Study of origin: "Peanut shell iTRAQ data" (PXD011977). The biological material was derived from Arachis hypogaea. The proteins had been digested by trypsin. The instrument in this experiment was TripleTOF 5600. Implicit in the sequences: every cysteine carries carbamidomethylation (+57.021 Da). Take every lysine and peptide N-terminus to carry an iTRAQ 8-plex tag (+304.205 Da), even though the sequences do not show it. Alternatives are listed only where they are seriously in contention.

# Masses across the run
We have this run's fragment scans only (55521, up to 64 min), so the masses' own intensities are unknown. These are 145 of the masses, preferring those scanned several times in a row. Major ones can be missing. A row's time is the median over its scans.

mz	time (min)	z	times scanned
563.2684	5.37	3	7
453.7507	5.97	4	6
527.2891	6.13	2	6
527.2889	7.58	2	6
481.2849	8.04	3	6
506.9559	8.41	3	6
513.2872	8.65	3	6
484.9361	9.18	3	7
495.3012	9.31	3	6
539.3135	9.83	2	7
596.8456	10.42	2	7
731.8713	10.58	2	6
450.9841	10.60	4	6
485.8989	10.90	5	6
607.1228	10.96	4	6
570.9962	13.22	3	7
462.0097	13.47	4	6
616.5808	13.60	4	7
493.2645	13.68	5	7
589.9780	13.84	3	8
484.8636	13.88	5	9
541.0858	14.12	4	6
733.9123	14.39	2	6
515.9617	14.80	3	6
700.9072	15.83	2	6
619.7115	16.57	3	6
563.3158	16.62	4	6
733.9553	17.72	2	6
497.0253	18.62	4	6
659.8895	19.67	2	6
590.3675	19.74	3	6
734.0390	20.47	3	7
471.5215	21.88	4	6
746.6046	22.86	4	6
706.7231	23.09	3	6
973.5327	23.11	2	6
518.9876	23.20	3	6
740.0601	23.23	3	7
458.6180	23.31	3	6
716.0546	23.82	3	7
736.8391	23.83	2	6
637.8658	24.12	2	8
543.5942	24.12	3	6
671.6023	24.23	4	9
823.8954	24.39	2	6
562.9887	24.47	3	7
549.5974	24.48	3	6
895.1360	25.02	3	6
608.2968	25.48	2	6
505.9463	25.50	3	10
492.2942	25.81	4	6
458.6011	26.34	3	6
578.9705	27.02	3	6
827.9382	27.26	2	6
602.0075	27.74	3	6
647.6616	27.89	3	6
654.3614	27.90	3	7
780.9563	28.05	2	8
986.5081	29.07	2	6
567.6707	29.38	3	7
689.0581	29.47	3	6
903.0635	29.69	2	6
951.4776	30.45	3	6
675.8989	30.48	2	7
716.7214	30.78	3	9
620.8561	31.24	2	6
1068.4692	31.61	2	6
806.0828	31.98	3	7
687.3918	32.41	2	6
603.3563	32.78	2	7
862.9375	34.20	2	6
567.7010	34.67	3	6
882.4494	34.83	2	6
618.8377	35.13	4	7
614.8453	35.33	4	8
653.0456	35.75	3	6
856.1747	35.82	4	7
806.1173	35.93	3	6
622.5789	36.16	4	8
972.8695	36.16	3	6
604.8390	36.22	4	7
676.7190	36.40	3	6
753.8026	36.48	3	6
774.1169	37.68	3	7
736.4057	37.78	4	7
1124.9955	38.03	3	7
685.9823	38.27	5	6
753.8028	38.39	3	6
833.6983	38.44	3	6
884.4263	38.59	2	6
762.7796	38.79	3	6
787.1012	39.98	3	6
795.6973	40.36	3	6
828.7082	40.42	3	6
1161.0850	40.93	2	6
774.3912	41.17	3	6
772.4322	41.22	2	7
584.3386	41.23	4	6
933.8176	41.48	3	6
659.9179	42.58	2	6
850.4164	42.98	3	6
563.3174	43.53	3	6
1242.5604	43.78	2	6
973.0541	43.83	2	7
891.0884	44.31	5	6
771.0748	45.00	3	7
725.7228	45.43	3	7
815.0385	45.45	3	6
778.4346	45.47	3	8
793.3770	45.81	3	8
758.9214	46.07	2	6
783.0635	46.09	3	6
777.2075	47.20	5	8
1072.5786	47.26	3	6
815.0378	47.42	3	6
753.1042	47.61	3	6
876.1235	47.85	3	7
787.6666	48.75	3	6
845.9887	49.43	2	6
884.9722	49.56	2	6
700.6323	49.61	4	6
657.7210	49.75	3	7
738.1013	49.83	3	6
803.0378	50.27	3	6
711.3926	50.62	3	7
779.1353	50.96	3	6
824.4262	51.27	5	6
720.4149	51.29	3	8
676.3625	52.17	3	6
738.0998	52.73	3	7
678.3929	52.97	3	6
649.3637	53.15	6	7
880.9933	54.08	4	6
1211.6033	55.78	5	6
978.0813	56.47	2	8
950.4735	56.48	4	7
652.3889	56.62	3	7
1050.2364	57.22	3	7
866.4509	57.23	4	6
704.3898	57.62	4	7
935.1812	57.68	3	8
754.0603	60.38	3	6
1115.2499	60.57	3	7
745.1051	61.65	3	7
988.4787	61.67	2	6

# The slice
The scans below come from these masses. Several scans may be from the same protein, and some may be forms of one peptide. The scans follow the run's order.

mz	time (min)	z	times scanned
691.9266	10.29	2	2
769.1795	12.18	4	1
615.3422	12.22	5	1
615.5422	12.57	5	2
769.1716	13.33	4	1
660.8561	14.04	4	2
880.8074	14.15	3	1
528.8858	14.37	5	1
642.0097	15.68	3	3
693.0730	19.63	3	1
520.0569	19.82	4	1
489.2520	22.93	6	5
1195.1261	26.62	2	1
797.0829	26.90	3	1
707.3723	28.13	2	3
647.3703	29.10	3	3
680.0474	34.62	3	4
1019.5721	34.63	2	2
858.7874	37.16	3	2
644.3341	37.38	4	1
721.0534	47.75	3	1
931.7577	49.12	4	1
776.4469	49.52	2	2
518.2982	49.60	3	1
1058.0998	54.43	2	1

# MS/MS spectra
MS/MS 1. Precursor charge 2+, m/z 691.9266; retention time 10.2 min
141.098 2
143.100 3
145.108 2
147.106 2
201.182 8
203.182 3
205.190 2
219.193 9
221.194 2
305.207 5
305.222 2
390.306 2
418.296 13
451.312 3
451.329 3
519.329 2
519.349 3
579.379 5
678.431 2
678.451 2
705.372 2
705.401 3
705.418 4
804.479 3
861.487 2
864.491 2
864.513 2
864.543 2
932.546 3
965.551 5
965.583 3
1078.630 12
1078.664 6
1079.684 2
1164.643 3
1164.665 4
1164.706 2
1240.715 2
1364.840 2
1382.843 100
Annotated peaks: [(390.306, "a1"), (418.296, "b1"), (451.312, "y1"), (519.349, "b2"), (579.379, "y3"), (678.451, "y4"), (705.401, "b4"), (804.479, "b5"), (861.487, "b6"), (864.513, "y6"), (932.546, "b7"), (965.551, "y7"), (1382.843, "precursor")]
ID: LTGEVGAK (0.99)

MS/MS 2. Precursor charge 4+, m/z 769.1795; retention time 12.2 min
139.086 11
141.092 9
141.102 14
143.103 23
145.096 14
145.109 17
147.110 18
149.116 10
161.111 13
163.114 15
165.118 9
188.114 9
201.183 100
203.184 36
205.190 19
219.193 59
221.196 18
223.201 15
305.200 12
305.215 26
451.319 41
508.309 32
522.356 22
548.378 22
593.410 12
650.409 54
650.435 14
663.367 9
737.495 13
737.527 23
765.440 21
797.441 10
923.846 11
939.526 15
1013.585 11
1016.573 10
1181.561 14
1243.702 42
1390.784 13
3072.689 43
Annotated peaks: [(305.215, "tag ion"), (451.319, "y1"), (508.309, "b3²⁺"), (522.356, "y2"), (650.409, "y4"), (737.527, "b1"), (765.440, "y5"), (1243.702, "b5"), (1390.784, "b6")]
ID: KYDLN[Deamidated]FKEENNN[Deamidated]GAAK (0.85)

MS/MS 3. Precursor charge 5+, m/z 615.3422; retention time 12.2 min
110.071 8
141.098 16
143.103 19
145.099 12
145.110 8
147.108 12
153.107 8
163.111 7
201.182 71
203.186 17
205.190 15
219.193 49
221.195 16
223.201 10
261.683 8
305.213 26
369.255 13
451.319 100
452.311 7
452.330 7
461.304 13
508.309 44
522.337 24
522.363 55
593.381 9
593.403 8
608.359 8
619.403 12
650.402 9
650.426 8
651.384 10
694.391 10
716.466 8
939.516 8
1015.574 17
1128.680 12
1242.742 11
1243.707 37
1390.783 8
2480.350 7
Annotated peaks: [(261.683, "y2²⁺"), (305.213, "tag ion"), (369.255, "b1²⁺"), (451.319, "y1"), (508.309, "b3²⁺"), (522.363, "y2"), (593.403, "y3"), (650.426, "y4"), (1128.680, "b4"), (1242.742, "b5"), (2480.350, "b13")]
ID: KYDLNFKEENNN[Deamidated]GAAK (0.50) / KYDLNFKEEN[Deamidated]NNGAAK (0.15) / KYDLNFKEENN[Deamidated]NGAAK (0.10) / KYDLN[Deamidated]FKEENNNGAAK (0.10)

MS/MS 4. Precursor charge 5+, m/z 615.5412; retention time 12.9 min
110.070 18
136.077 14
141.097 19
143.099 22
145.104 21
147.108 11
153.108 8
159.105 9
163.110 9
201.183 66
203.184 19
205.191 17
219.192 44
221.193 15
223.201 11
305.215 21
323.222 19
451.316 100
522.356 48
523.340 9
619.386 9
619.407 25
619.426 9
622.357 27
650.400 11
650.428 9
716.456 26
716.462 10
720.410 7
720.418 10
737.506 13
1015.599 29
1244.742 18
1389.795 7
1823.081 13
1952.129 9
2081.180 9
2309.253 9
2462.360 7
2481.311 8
Annotated peaks: [(136.077, "immonium Y"), (305.215, "tag ion"), (451.316, "y1"), (522.356, "y2"), (622.357, "b5²⁺"), (737.506, "b1"), (1015.599, "b3"), (1823.081, "b7"), (1952.129, "b8"), (2081.180, "b9"), (2309.253, "b11"), (2481.311, "b13")]
ID: KYDLN[Deamidated]FKEENNN[Deamidated]GAAK (0.60) / KYDLN[Deamidated]FKEEN[Deamidated]NNGAAK (0.10) / KYDLN[Deamidated]FKEENN[Deamidated]NGAAK (0.10) / KYDLN[Deamidated]FKEENNNGAAK as its M+1 isotope (0.10)

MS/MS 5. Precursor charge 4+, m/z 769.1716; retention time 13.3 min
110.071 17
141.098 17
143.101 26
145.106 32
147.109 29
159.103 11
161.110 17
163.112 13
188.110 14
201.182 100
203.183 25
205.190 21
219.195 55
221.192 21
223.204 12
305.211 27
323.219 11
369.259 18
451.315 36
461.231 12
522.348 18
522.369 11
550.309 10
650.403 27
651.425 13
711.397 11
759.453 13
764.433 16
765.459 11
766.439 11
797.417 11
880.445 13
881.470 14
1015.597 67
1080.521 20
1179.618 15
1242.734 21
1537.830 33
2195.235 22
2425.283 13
Annotated peaks: [(305.211, "tag ion"), (369.259, "b1²⁺"), (451.315, "y1"), (522.348, "y2"), (650.403, "y4"), (1015.597, "b3"), (1242.734, "b5"), (2195.235, "b10")]
ID: KYDLNFKEEN[Deamidated]NN[Deamidated]GAAK (0.30) / KYDLNFKEENN[Deamidated]N[Deamidated]GAAK (0.20) / KYDLN[Deamidated]FKEENNN[Deamidated]GAAK (0.10)

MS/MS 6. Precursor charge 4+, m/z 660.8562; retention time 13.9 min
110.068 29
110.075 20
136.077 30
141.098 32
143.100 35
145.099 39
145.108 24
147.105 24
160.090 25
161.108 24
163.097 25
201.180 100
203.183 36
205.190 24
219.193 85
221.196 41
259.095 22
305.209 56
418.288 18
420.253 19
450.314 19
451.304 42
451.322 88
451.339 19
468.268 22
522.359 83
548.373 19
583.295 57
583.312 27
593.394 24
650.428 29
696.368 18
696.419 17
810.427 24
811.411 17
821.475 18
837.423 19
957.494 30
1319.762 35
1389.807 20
Annotated peaks: [(136.077, "immonium Y"), (451.322, "y1"), (468.268, "b1"), (522.359, "y2"), (583.295, "b2"), (593.394, "y3"), (810.427, "b4"), (957.494, "b5"), (1389.807, "b6")]
ID: YDLNFKEENNN[Deamidated]GAAK (0.50) / YDLNFKEENN[Deamidated]NGAAK (0.20) / YDLNFKEEN[Deamidated]NNGAAK (0.15)

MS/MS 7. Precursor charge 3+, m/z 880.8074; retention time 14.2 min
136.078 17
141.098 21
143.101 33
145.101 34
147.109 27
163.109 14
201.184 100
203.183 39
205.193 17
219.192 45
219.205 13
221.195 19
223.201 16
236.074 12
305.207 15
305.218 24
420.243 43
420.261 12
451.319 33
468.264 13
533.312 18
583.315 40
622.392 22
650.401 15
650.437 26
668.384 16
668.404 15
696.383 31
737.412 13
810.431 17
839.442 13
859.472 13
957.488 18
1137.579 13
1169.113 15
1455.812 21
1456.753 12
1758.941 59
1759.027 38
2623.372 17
Annotated peaks: [(136.078, "immonium Y"), (451.319, "y1"), (668.384, "a3"), (696.383, "b3"), (810.431, "b4"), (957.488, "b5")]
ID: YDLNFKEENNN[Deamidated]GAAK (0.35) / YDLNFKEEN[Deamidated]NNGAAK (0.10) / YDLNFKEENN[Deamidated]NGAAK (0.05)

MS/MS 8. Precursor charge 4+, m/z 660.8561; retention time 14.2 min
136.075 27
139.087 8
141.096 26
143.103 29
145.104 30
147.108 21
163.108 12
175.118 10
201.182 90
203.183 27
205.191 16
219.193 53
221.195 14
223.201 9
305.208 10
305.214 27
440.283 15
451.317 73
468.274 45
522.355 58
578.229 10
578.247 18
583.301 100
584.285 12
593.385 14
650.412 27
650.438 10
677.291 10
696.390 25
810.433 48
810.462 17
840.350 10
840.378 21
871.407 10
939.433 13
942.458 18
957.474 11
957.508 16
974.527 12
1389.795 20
Compared with scan 2, the neutral mass is about 433.29 Da lighter. Shared peaks include that scan's y1, y2 and y4.
Annotated peaks: [(136.075, "immonium Y"), (305.214, "tag ion"), (440.283, "a1"), (451.317, "y1"), (468.274, "b1"), (522.355, "y2"), (583.301, "b2"), (593.385, "y3"), (650.412, "y4"), (696.390, "b3"), (810.433, "b4"), (1389.795, "b6")]
ID: YDLNFKEENNN[Deamidated]GAAK (0.55) / YDLNFKEEN[Deamidated]NNGAAK (0.15) / YDLNFKEENN[Deamidated]NGAAK (0.15)

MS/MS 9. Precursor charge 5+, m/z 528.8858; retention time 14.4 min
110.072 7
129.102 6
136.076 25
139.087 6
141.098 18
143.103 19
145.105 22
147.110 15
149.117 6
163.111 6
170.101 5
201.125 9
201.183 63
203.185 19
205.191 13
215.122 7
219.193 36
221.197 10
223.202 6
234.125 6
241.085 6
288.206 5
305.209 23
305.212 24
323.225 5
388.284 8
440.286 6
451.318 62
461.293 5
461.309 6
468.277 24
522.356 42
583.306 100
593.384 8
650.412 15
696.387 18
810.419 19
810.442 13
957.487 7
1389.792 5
Against scan 2, this peptide measures about 433.30 Da lighter. The peaks in common include that scan's y1, y2 and y4. Shifted by that mass: that scan's b5 to 810.419 (b4 here), b6 to 957.487 (b5 here).
Annotated peaks: [(136.076, "immonium Y"), (305.212, "tag ion"), (440.286, "a1"), (451.318, "y1"), (468.277, "b1"), (522.356, "y2"), (583.306, "b2"), (593.384, "y3"), (650.412, "y4"), (696.387, "b3"), (810.419, "b4"), (957.487, "b5"), (1389.792, "b6")]
ID: YDLNFKEENNN[Deamidated]GAAK (0.60) / YDLNFKEEN[Deamidated]NNGAAK (0.15) / YDLNFKEENN[Deamidated]NGAAK (0.10)

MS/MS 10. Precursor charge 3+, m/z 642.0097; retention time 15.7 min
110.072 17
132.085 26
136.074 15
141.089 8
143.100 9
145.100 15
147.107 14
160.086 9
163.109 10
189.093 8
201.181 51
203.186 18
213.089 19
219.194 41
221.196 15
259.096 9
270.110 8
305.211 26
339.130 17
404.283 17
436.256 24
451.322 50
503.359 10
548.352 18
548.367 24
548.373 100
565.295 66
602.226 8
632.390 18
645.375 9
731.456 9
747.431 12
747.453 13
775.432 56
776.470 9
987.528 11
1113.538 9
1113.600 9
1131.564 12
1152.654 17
Annotated peaks: [(213.089, "internal PD"), (270.110, "internal PDG"), (436.256, "b1"), (451.322, "y1"), (548.373, "y2"), (565.295, "b2"), (602.226, "internal PDGSMN"), (645.375, "y3-NH3"), (775.432, "b4"), (987.528, "b6"), (1113.538, "b8-H2O"), (1131.564, "b8")]
ID: MEPLPDGSMNPK (0.99)

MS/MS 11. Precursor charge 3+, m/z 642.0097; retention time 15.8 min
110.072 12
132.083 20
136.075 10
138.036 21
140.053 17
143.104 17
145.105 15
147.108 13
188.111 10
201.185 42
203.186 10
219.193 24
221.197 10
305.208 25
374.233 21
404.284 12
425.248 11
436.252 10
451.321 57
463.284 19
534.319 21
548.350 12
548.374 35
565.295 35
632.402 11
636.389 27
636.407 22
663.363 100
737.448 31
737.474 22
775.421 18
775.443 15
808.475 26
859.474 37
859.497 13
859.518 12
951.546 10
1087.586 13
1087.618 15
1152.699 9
The same precursor as scan 10 and at about the same time. Recurring here: scan 10's b1, b2, b4, y1 and y2.
Annotated peaks: [(436.252, "b1"), (451.321, "y1"), (548.374, "y2"), (565.295, "b2"), (775.443, "b4")]
ID: MEPLPDGSMNPK (0.90)

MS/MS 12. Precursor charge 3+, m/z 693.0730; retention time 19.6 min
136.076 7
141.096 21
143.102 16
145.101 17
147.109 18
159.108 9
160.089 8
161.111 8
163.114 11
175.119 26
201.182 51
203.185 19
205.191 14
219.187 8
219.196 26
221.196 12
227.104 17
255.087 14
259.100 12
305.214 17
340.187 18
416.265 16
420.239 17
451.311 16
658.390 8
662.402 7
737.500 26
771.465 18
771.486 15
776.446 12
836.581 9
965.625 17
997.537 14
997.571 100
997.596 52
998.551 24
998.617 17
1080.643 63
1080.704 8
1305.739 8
Annotated peaks: [(175.119, "y1"), (305.214, "tag ion"), (340.187, "internal PEL"), (416.265, "y3"), (658.390, "y5"), (737.500, "b1"), (771.465, "y6"), (836.581, "b2"), (965.625, "b3"), (997.571, "y8"), (1080.643, "b4")]
ID: KVEDPELLEQIR (0.99)

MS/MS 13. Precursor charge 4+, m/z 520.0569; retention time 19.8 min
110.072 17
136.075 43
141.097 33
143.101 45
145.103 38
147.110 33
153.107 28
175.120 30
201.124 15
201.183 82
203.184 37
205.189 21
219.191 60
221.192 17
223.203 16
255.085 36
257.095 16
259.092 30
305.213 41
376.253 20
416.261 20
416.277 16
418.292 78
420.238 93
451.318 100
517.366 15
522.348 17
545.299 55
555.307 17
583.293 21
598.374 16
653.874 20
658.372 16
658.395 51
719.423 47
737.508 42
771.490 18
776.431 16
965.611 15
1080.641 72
The same neutral mass as scan 12, at another charge and at about the same time. Shared peaks include that scan's b1, b3, b4, y1, y3 and y5.
Annotated peaks: [(175.120, "y1"), (305.213, "tag ion"), (416.261, "y3"), (545.299, "y4"), (653.874, "b6²⁺"), (658.395, "y5"), (737.508, "b1"), (965.611, "b3"), (1080.641, "b4")]
ID: KVEDPELLEQIR (0.99)

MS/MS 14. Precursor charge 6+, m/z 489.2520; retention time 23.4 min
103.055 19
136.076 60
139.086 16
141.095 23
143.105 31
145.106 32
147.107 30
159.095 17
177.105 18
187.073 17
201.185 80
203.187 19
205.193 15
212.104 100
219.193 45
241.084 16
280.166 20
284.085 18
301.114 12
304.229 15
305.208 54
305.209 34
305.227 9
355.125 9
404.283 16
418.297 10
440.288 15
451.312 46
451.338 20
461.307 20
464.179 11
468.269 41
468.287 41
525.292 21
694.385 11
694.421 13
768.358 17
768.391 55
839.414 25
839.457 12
Annotated peaks: [(136.076, "immonium Y"), (305.209, "tag ion"), (440.288, "a1"), (451.312, "y1"), (468.269, "b1"), (525.292, "b2"), (694.385, "y3"), (768.391, "b4"), (839.414, "b5")]
ID: YGQDAVNVGDEGGFAPNIQENK (0.60)

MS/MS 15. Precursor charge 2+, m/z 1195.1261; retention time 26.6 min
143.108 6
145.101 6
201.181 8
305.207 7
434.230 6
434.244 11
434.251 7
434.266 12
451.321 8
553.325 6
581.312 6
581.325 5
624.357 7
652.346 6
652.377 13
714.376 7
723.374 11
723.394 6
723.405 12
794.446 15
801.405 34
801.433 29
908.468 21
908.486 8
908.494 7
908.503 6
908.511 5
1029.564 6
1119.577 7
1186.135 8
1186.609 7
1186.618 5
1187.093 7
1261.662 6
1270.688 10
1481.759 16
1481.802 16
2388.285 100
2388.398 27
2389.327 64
Annotated peaks: [(434.251, "b1"), (553.325, "a2"), (581.325, "b2"), (624.357, "a3"), (714.376, "y6"), (723.394, "b4"), (794.446, "b5"), (801.405, "y7"), (908.486, "b6"), (1119.577, "b8"), (1186.135, "precursor-H2O²⁺"), (1186.609, "precursor-NH3²⁺"), (1261.662, "b10"), (1270.688, "y12"), (1481.759, "y14")]
ID: EFAAANPNAAVLDSPEAIER (0.90)

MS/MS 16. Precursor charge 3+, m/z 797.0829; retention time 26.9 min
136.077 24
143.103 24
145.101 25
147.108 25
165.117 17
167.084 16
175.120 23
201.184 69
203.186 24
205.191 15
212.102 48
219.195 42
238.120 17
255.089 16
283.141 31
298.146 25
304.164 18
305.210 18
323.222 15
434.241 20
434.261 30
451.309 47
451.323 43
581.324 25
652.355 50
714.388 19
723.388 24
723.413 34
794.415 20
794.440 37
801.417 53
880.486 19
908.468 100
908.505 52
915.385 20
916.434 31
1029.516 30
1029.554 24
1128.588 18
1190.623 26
The same neutral mass as scan 15, at another charge and at about the same time. Recurring here: that scan's b1, b2, b4, b5, b6, y6 and y7.
Annotated peaks: [(175.120, "y1"), (283.141, "internal ANP"), (304.164, "y2"), (434.261, "b1"), (581.324, "b2"), (652.355, "b3"), (714.388, "y6"), (723.388, "b4"), (794.440, "b5"), (801.417, "y7"), (880.486, "a6"), (908.468, "b6"), (916.434, "y8"), (1029.516, "y9"), (1128.588, "y10"), (1190.623, "b9")]
ID: EFAAANPNAAVLDSPEAIER (0.99)

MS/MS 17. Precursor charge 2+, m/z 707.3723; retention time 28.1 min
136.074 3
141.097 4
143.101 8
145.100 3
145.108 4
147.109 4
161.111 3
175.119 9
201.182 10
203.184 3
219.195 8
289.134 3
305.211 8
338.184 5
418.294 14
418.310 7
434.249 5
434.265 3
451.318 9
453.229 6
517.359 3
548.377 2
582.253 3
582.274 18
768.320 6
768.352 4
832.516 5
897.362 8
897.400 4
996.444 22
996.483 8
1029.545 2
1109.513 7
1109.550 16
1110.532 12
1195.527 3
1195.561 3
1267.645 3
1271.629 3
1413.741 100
Annotated peaks: [(175.119, "y1"), (289.134, "y2-NH3"), (305.211, "tag ion"), (418.294, "b1"), (453.229, "y3"), (517.359, "b2"), (582.274, "y4"), (768.320, "y6"), (897.362, "y7"), (996.444, "y8")]
ID: IVEADEFMR (0.99)

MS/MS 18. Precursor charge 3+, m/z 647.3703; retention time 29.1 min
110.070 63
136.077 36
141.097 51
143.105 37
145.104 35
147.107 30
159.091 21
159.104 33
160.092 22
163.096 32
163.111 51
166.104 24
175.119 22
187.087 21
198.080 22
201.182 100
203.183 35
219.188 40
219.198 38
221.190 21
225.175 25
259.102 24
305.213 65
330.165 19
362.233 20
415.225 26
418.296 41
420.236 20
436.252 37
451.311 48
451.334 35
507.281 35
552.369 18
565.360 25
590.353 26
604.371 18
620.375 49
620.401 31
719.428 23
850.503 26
Annotated peaks: [(110.070, "immonium H"), (305.213, "tag ion"), (436.252, "b1"), (451.311, "y1"), (507.281, "b2"), (565.360, "y2"), (620.375, "b3"), (850.503, "y5")]
ID: MALVFSHDGLNK (0.99)

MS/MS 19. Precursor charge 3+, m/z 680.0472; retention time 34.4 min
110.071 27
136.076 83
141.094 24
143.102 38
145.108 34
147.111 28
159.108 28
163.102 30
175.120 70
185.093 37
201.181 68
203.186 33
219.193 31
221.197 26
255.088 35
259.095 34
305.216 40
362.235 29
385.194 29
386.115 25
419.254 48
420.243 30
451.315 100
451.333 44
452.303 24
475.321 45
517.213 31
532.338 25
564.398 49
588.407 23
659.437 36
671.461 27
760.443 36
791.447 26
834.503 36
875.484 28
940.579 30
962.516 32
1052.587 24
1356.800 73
Annotated peaks: [(136.076, "immonium Y"), (175.120, "y1"), (305.216, "tag ion"), (362.235, "b1"), (475.321, "b2"), (834.503, "b5"), (875.484, "y7"), (962.516, "y8")]
ID: GLPVYIESPIYNVNR (0.90)

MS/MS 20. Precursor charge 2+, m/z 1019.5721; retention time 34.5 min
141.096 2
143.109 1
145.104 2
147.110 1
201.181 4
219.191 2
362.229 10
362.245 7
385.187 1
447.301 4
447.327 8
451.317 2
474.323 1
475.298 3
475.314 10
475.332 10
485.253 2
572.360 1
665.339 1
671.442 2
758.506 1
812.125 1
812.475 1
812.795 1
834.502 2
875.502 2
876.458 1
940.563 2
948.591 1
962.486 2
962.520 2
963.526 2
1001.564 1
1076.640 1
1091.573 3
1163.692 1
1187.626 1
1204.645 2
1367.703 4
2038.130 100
The same neutral mass as scan 19, in a different charge state and at about the same time. Shared peaks include scan 19's b1, b2, b5 and y8.
Annotated peaks: [(362.229, "b1"), (447.327, "a2"), (475.314, "b2"), (485.253, "y4-NH3"), (572.360, "b3"), (665.339, "y5"), (671.442, "b4"), (834.502, "b5"), (962.520, "y8"), (1076.640, "b7"), (1187.626, "y10-NH3"), (1204.645, "y10"), (1367.703, "y11"), (2038.130, "precursor")]
ID: GLPVYIESPIYNVNR (0.99)

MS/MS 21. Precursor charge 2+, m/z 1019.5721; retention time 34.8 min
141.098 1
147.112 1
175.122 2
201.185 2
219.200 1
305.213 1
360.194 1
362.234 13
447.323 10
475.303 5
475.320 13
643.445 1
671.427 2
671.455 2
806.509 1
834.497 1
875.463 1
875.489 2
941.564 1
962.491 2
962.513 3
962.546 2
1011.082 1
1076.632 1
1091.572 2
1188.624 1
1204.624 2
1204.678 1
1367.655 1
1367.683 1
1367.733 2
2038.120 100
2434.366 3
Same precursor as scan 20 and at about the same time. Shared peaks include scan 20's b1, b2, b4, b5, b7, y8, y10 and y11.
Annotated peaks: [(175.122, "y1"), (305.213, "tag ion"), (362.234, "b1"), (447.323, "a2"), (475.320, "b2"), (643.445, "a4"), (671.427, "b4"), (806.509, "a5"), (834.497, "b5"), (875.463, "y7"), (962.513, "y8"), (1076.632, "b7"), (1204.624, "y10"), (1367.683, "y11"), (2038.120, "precursor")]
ID: GLPVYIESPIYNVNR (0.99)

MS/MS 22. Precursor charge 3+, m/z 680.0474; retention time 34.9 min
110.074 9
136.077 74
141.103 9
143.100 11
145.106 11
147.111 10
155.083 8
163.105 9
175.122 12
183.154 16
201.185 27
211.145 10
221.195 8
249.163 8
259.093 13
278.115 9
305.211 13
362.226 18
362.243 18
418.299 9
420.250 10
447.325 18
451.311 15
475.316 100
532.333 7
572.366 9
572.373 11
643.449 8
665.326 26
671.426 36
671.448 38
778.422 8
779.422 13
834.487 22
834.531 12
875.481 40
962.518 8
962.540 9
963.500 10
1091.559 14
The same precursor as scan 19 and at about the same time. Recurring here: that scan's b1, b2, b5, y1, y7 and y8.
Annotated peaks: [(136.077, "immonium Y"), (175.122, "y1"), (211.145, "internal LP"), (278.115, "internal YN"), (362.243, "b1"), (447.325, "a2"), (475.316, "b2"), (572.373, "b3"), (643.449, "a4"), (665.326, "y5"), (671.448, "b4"), (778.422, "y6"), (834.487, "b5"), (875.481, "y7"), (962.518, "y8"), (1091.559, "y9")]
ID: GLPVYIESPIYNVNR (0.99)

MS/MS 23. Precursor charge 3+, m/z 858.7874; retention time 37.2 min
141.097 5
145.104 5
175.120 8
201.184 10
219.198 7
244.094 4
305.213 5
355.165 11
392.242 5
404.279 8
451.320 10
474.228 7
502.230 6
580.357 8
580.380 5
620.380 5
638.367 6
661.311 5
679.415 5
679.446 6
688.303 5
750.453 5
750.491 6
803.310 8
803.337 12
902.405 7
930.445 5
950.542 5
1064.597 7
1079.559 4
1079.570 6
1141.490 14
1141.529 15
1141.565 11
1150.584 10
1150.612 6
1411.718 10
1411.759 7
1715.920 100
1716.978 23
Annotated peaks: [(175.120, "y1"), (305.213, "tag ion"), (404.279, "b1"), (620.380, "b3-H2O"), (661.311, "y4"), (950.542, "b7"), (1079.570, "b8"), (1141.529, "y9"), (1150.612, "b9")]
ID: VFSPGSAEAVALPNPGDYHWR (0.90)

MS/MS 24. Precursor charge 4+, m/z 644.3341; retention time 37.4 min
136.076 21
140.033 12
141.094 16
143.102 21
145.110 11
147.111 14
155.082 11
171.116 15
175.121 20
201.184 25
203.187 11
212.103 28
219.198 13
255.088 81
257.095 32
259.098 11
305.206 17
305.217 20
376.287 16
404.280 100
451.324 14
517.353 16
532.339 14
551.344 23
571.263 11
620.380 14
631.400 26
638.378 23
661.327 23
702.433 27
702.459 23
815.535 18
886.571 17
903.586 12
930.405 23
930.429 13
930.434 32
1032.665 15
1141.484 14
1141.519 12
The same neutral mass as scan 23, at another charge and at about the same time. The peaks in common include scan 23's b1, y1, y4 and y9.
Annotated peaks: [(136.076, "immonium Y"), (175.121, "y1"), (376.287, "a1"), (404.280, "b1"), (551.344, "b2"), (571.263, "y9²⁺"), (620.380, "b3-H2O"), (638.378, "b3"), (661.327, "y4"), (930.429, "y7"), (1141.519, "y9")]
ID: VFSPGSAEAVALPNPGDYHWR (0.90)

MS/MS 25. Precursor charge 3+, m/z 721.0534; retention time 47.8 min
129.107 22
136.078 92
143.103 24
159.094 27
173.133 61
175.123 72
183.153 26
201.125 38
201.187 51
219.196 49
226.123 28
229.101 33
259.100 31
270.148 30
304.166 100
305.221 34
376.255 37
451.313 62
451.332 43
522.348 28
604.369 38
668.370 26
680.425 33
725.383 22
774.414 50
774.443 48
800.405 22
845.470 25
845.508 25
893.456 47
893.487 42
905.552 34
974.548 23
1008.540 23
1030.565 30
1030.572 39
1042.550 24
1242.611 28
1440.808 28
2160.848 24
Annotated peaks: [(136.078, "immonium Y"), (304.166, "y2"), (725.383, "b4"), (774.414, "y6"), (893.456, "b6")]
ID: TFDGPALFYAPLYPER (0.55)

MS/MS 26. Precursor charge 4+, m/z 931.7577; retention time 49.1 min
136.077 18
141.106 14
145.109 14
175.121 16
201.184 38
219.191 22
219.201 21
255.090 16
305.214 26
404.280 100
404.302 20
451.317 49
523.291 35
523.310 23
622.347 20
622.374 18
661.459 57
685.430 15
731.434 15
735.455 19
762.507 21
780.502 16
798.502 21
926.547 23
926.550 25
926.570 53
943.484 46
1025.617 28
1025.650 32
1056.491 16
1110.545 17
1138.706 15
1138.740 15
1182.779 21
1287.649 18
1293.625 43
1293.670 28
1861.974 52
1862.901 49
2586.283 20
Annotated peaks: [(305.214, "tag ion"), (404.280, "b1"), (451.317, "y1"), (523.291, "internal PPSIAG"), (661.459, "y3"), (685.430, "b4"), (762.507, "y4"), (780.502, "b5-H2O"), (798.502, "b5"), (926.570, "b7"), (1025.617, "b8"), (1138.706, "b9"), (1293.625, "y22²⁺"), (2586.283, "y22")]
ID: VPPSIAGVIPASGDDADMENMGIHGLLTPLK (0.90)

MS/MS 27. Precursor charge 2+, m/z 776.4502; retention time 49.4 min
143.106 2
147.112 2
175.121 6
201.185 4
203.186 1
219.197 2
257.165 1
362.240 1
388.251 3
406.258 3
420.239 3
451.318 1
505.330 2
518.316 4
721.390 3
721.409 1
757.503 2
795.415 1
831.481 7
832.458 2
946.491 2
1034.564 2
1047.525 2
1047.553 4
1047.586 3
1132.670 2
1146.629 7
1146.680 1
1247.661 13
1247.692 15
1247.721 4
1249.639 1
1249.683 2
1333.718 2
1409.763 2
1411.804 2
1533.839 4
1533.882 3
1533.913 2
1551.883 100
Annotated peaks: [(175.121, "y1"), (257.165, "y2-NH3"), (406.258, "b1"), (505.330, "b2"), (518.316, "y4"), (721.409, "b4"), (831.481, "y7"), (946.491, "y8"), (1034.564, "b7"), (1047.553, "y9"), (1146.629, "y10"), (1551.883, "precursor")]
ID: TVTDALEMLVR (0.90)

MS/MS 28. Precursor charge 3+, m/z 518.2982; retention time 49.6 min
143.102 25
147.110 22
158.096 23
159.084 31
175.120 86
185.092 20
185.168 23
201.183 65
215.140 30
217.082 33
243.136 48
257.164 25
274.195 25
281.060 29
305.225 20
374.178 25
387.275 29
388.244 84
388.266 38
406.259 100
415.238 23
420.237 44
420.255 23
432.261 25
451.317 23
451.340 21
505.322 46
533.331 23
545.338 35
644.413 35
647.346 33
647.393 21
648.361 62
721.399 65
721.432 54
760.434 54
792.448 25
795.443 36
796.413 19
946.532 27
Annotated peaks: [(175.120, "y1"), (257.164, "y2-NH3"), (387.275, "y3"), (406.259, "b1"), (505.322, "b2"), (647.346, "y5"), (721.399, "b4"), (760.434, "y6"), (792.448, "b5")]
ID: TVTDALEMLVR as its M+1 isotope (0.99)

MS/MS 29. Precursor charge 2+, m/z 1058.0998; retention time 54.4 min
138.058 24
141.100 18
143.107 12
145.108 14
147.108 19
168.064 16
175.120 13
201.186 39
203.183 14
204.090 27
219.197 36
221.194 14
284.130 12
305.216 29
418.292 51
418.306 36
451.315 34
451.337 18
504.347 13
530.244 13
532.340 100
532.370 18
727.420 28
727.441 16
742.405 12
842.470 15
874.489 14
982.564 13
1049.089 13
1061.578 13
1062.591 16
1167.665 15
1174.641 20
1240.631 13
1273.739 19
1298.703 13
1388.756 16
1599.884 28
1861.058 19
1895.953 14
Annotated peaks: [(418.292, "b1"), (451.315, "y1"), (504.347, "a2"), (530.244, "internal PGMML"), (532.340, "b2"), (727.420, "y3"), (842.470, "y4"), (1049.089, "precursor-H2O²⁺"), (1061.578, "b7"), (1062.591, "b7 isotope"), (1174.641, "b8"), (1273.739, "b9"), (1388.756, "b10")]
ID: LNPGMMLLVDFEK (0.99)

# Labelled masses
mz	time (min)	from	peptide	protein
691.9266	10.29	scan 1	LTGEVGAK	phosphopyruvate hydratase (A0A444YP26)
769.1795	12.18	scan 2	KYDLN[Deamidated]FKEENNN[Deamidated]GAAK	phosphopyruvate hydratase (A0A444YP26)
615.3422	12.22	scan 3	KYDLNFKEENNN[Deamidated]GAAK (site uncertain)	phosphopyruvate hydratase (A0A444YP26)
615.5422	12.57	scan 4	KYDLN[Deamidated]FKEENNN[Deamidated]GAAK (modification uncertain)	phosphopyruvate hydratase (A0A444YP26)
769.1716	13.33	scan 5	KYDLNFKEEN[Deamidated]NN[Deamidated]GAAK (only a guess)	phosphopyruvate hydratase (A0A444YP26), if the peptide is right
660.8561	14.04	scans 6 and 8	YDLNFKEENNN[Deamidated]GAAK (uncertain)	phosphopyruvate hydratase (A0A444YP26)
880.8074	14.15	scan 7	YDLNFKEENNN[Deamidated]GAAK (only a guess)	phosphopyruvate hydratase (A0A444YP26), if the peptide is right
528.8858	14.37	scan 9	YDLNFKEENNN[Deamidated]GAAK (uncertain)	phosphopyruvate hydratase (A0A444YP26)
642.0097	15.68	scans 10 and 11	MEPLPDGSMNPK	glutamate synthase (NADH) (A0A445CAS1)
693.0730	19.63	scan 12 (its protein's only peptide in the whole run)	KVEDPELLEQIR	ACT domain-containing protein ACR (A0A444XBR5) (rests on one peptide)
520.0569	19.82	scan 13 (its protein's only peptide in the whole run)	KVEDPELLEQIR	ACT domain-containing protein ACR (A0A444XBR5) (rests on one peptide)
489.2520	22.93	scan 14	YGQDAVNVGDEGGFAPNIQENK (uncertain)	phosphopyruvate hydratase (A0A444YP26), if the peptide is right
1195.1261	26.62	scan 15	EFAAANPNAAVLDSPEAIER	ITPK1
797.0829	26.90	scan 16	EFAAANPNAAVLDSPEAIER	ITPK1
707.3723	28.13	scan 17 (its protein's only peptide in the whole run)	IVEADEFMR	glycerate dehydrogenase (A0A6B9VGE8) (rests on one peptide)
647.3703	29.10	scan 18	MALVFSHDGLNK	ITPK1
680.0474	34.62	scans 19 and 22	GLPVYIESPIYNVNR	glutamate synthase (NADH) (A0A445CAS1)
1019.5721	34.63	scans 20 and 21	GLPVYIESPIYNVNR	glutamate synthase (NADH) (A0A445CAS1)
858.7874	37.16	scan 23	VFSPGSAEAVALPNPGDYHWR	glutamate synthase (NADH) (A0A445CAS1)
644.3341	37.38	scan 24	VFSPGSAEAVALPNPGDYHWR	glutamate synthase (NADH) (A0A445CAS1)
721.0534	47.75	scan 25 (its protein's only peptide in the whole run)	TFDGPALFYAPLYPER (uncertain)	ccmFn, if the peptide is right (rests on one peptide)
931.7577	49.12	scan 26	VPPSIAGVIPASGDDADMENMGIHGLLTPLK	glutamate synthase (NADH) (A0A445CAS1)
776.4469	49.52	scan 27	TVTDALEMLVR	glutamate synthase (NADH) (A0A445CAS1)
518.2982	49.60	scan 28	TVTDALEMLVR as its M+1 isotope	glutamate synthase (NADH) (A0A445CAS1)
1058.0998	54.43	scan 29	LNPGMMLLVDFEK	glutamate synthase (NADH) (A0A445CAS1)

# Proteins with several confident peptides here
- Scans 1, 2, 3, 4, 6, 8 and 9: 3 peptides of phosphopyruvate hydratase (Ahy_B06g082926, A0A444YP26). These scans cover residues 262-277 and 314-321 of its 444 residues. Scans 5, 7 and 14 may belong here too.
- Scans 10, 11, 19, 20, 21, 22, 23, 24, 26, 27, 28 and 29: 6 peptides of glutamate synthase (NADH) (Ahy_A07g034061, A0A445CAS1). These scans cover residues 118-128, 575-587, 630-660, 986-1006, 1119-1130 and 1458-1472 of its 2283 residues.
- Scans 15, 16 and 18: 2 peptides of Inositol-tetrakisphosphate 1-kinase (ITPK1, A0A0U3DVB5). These scans cover residues 78-97 and 165-176 of its 382 residues.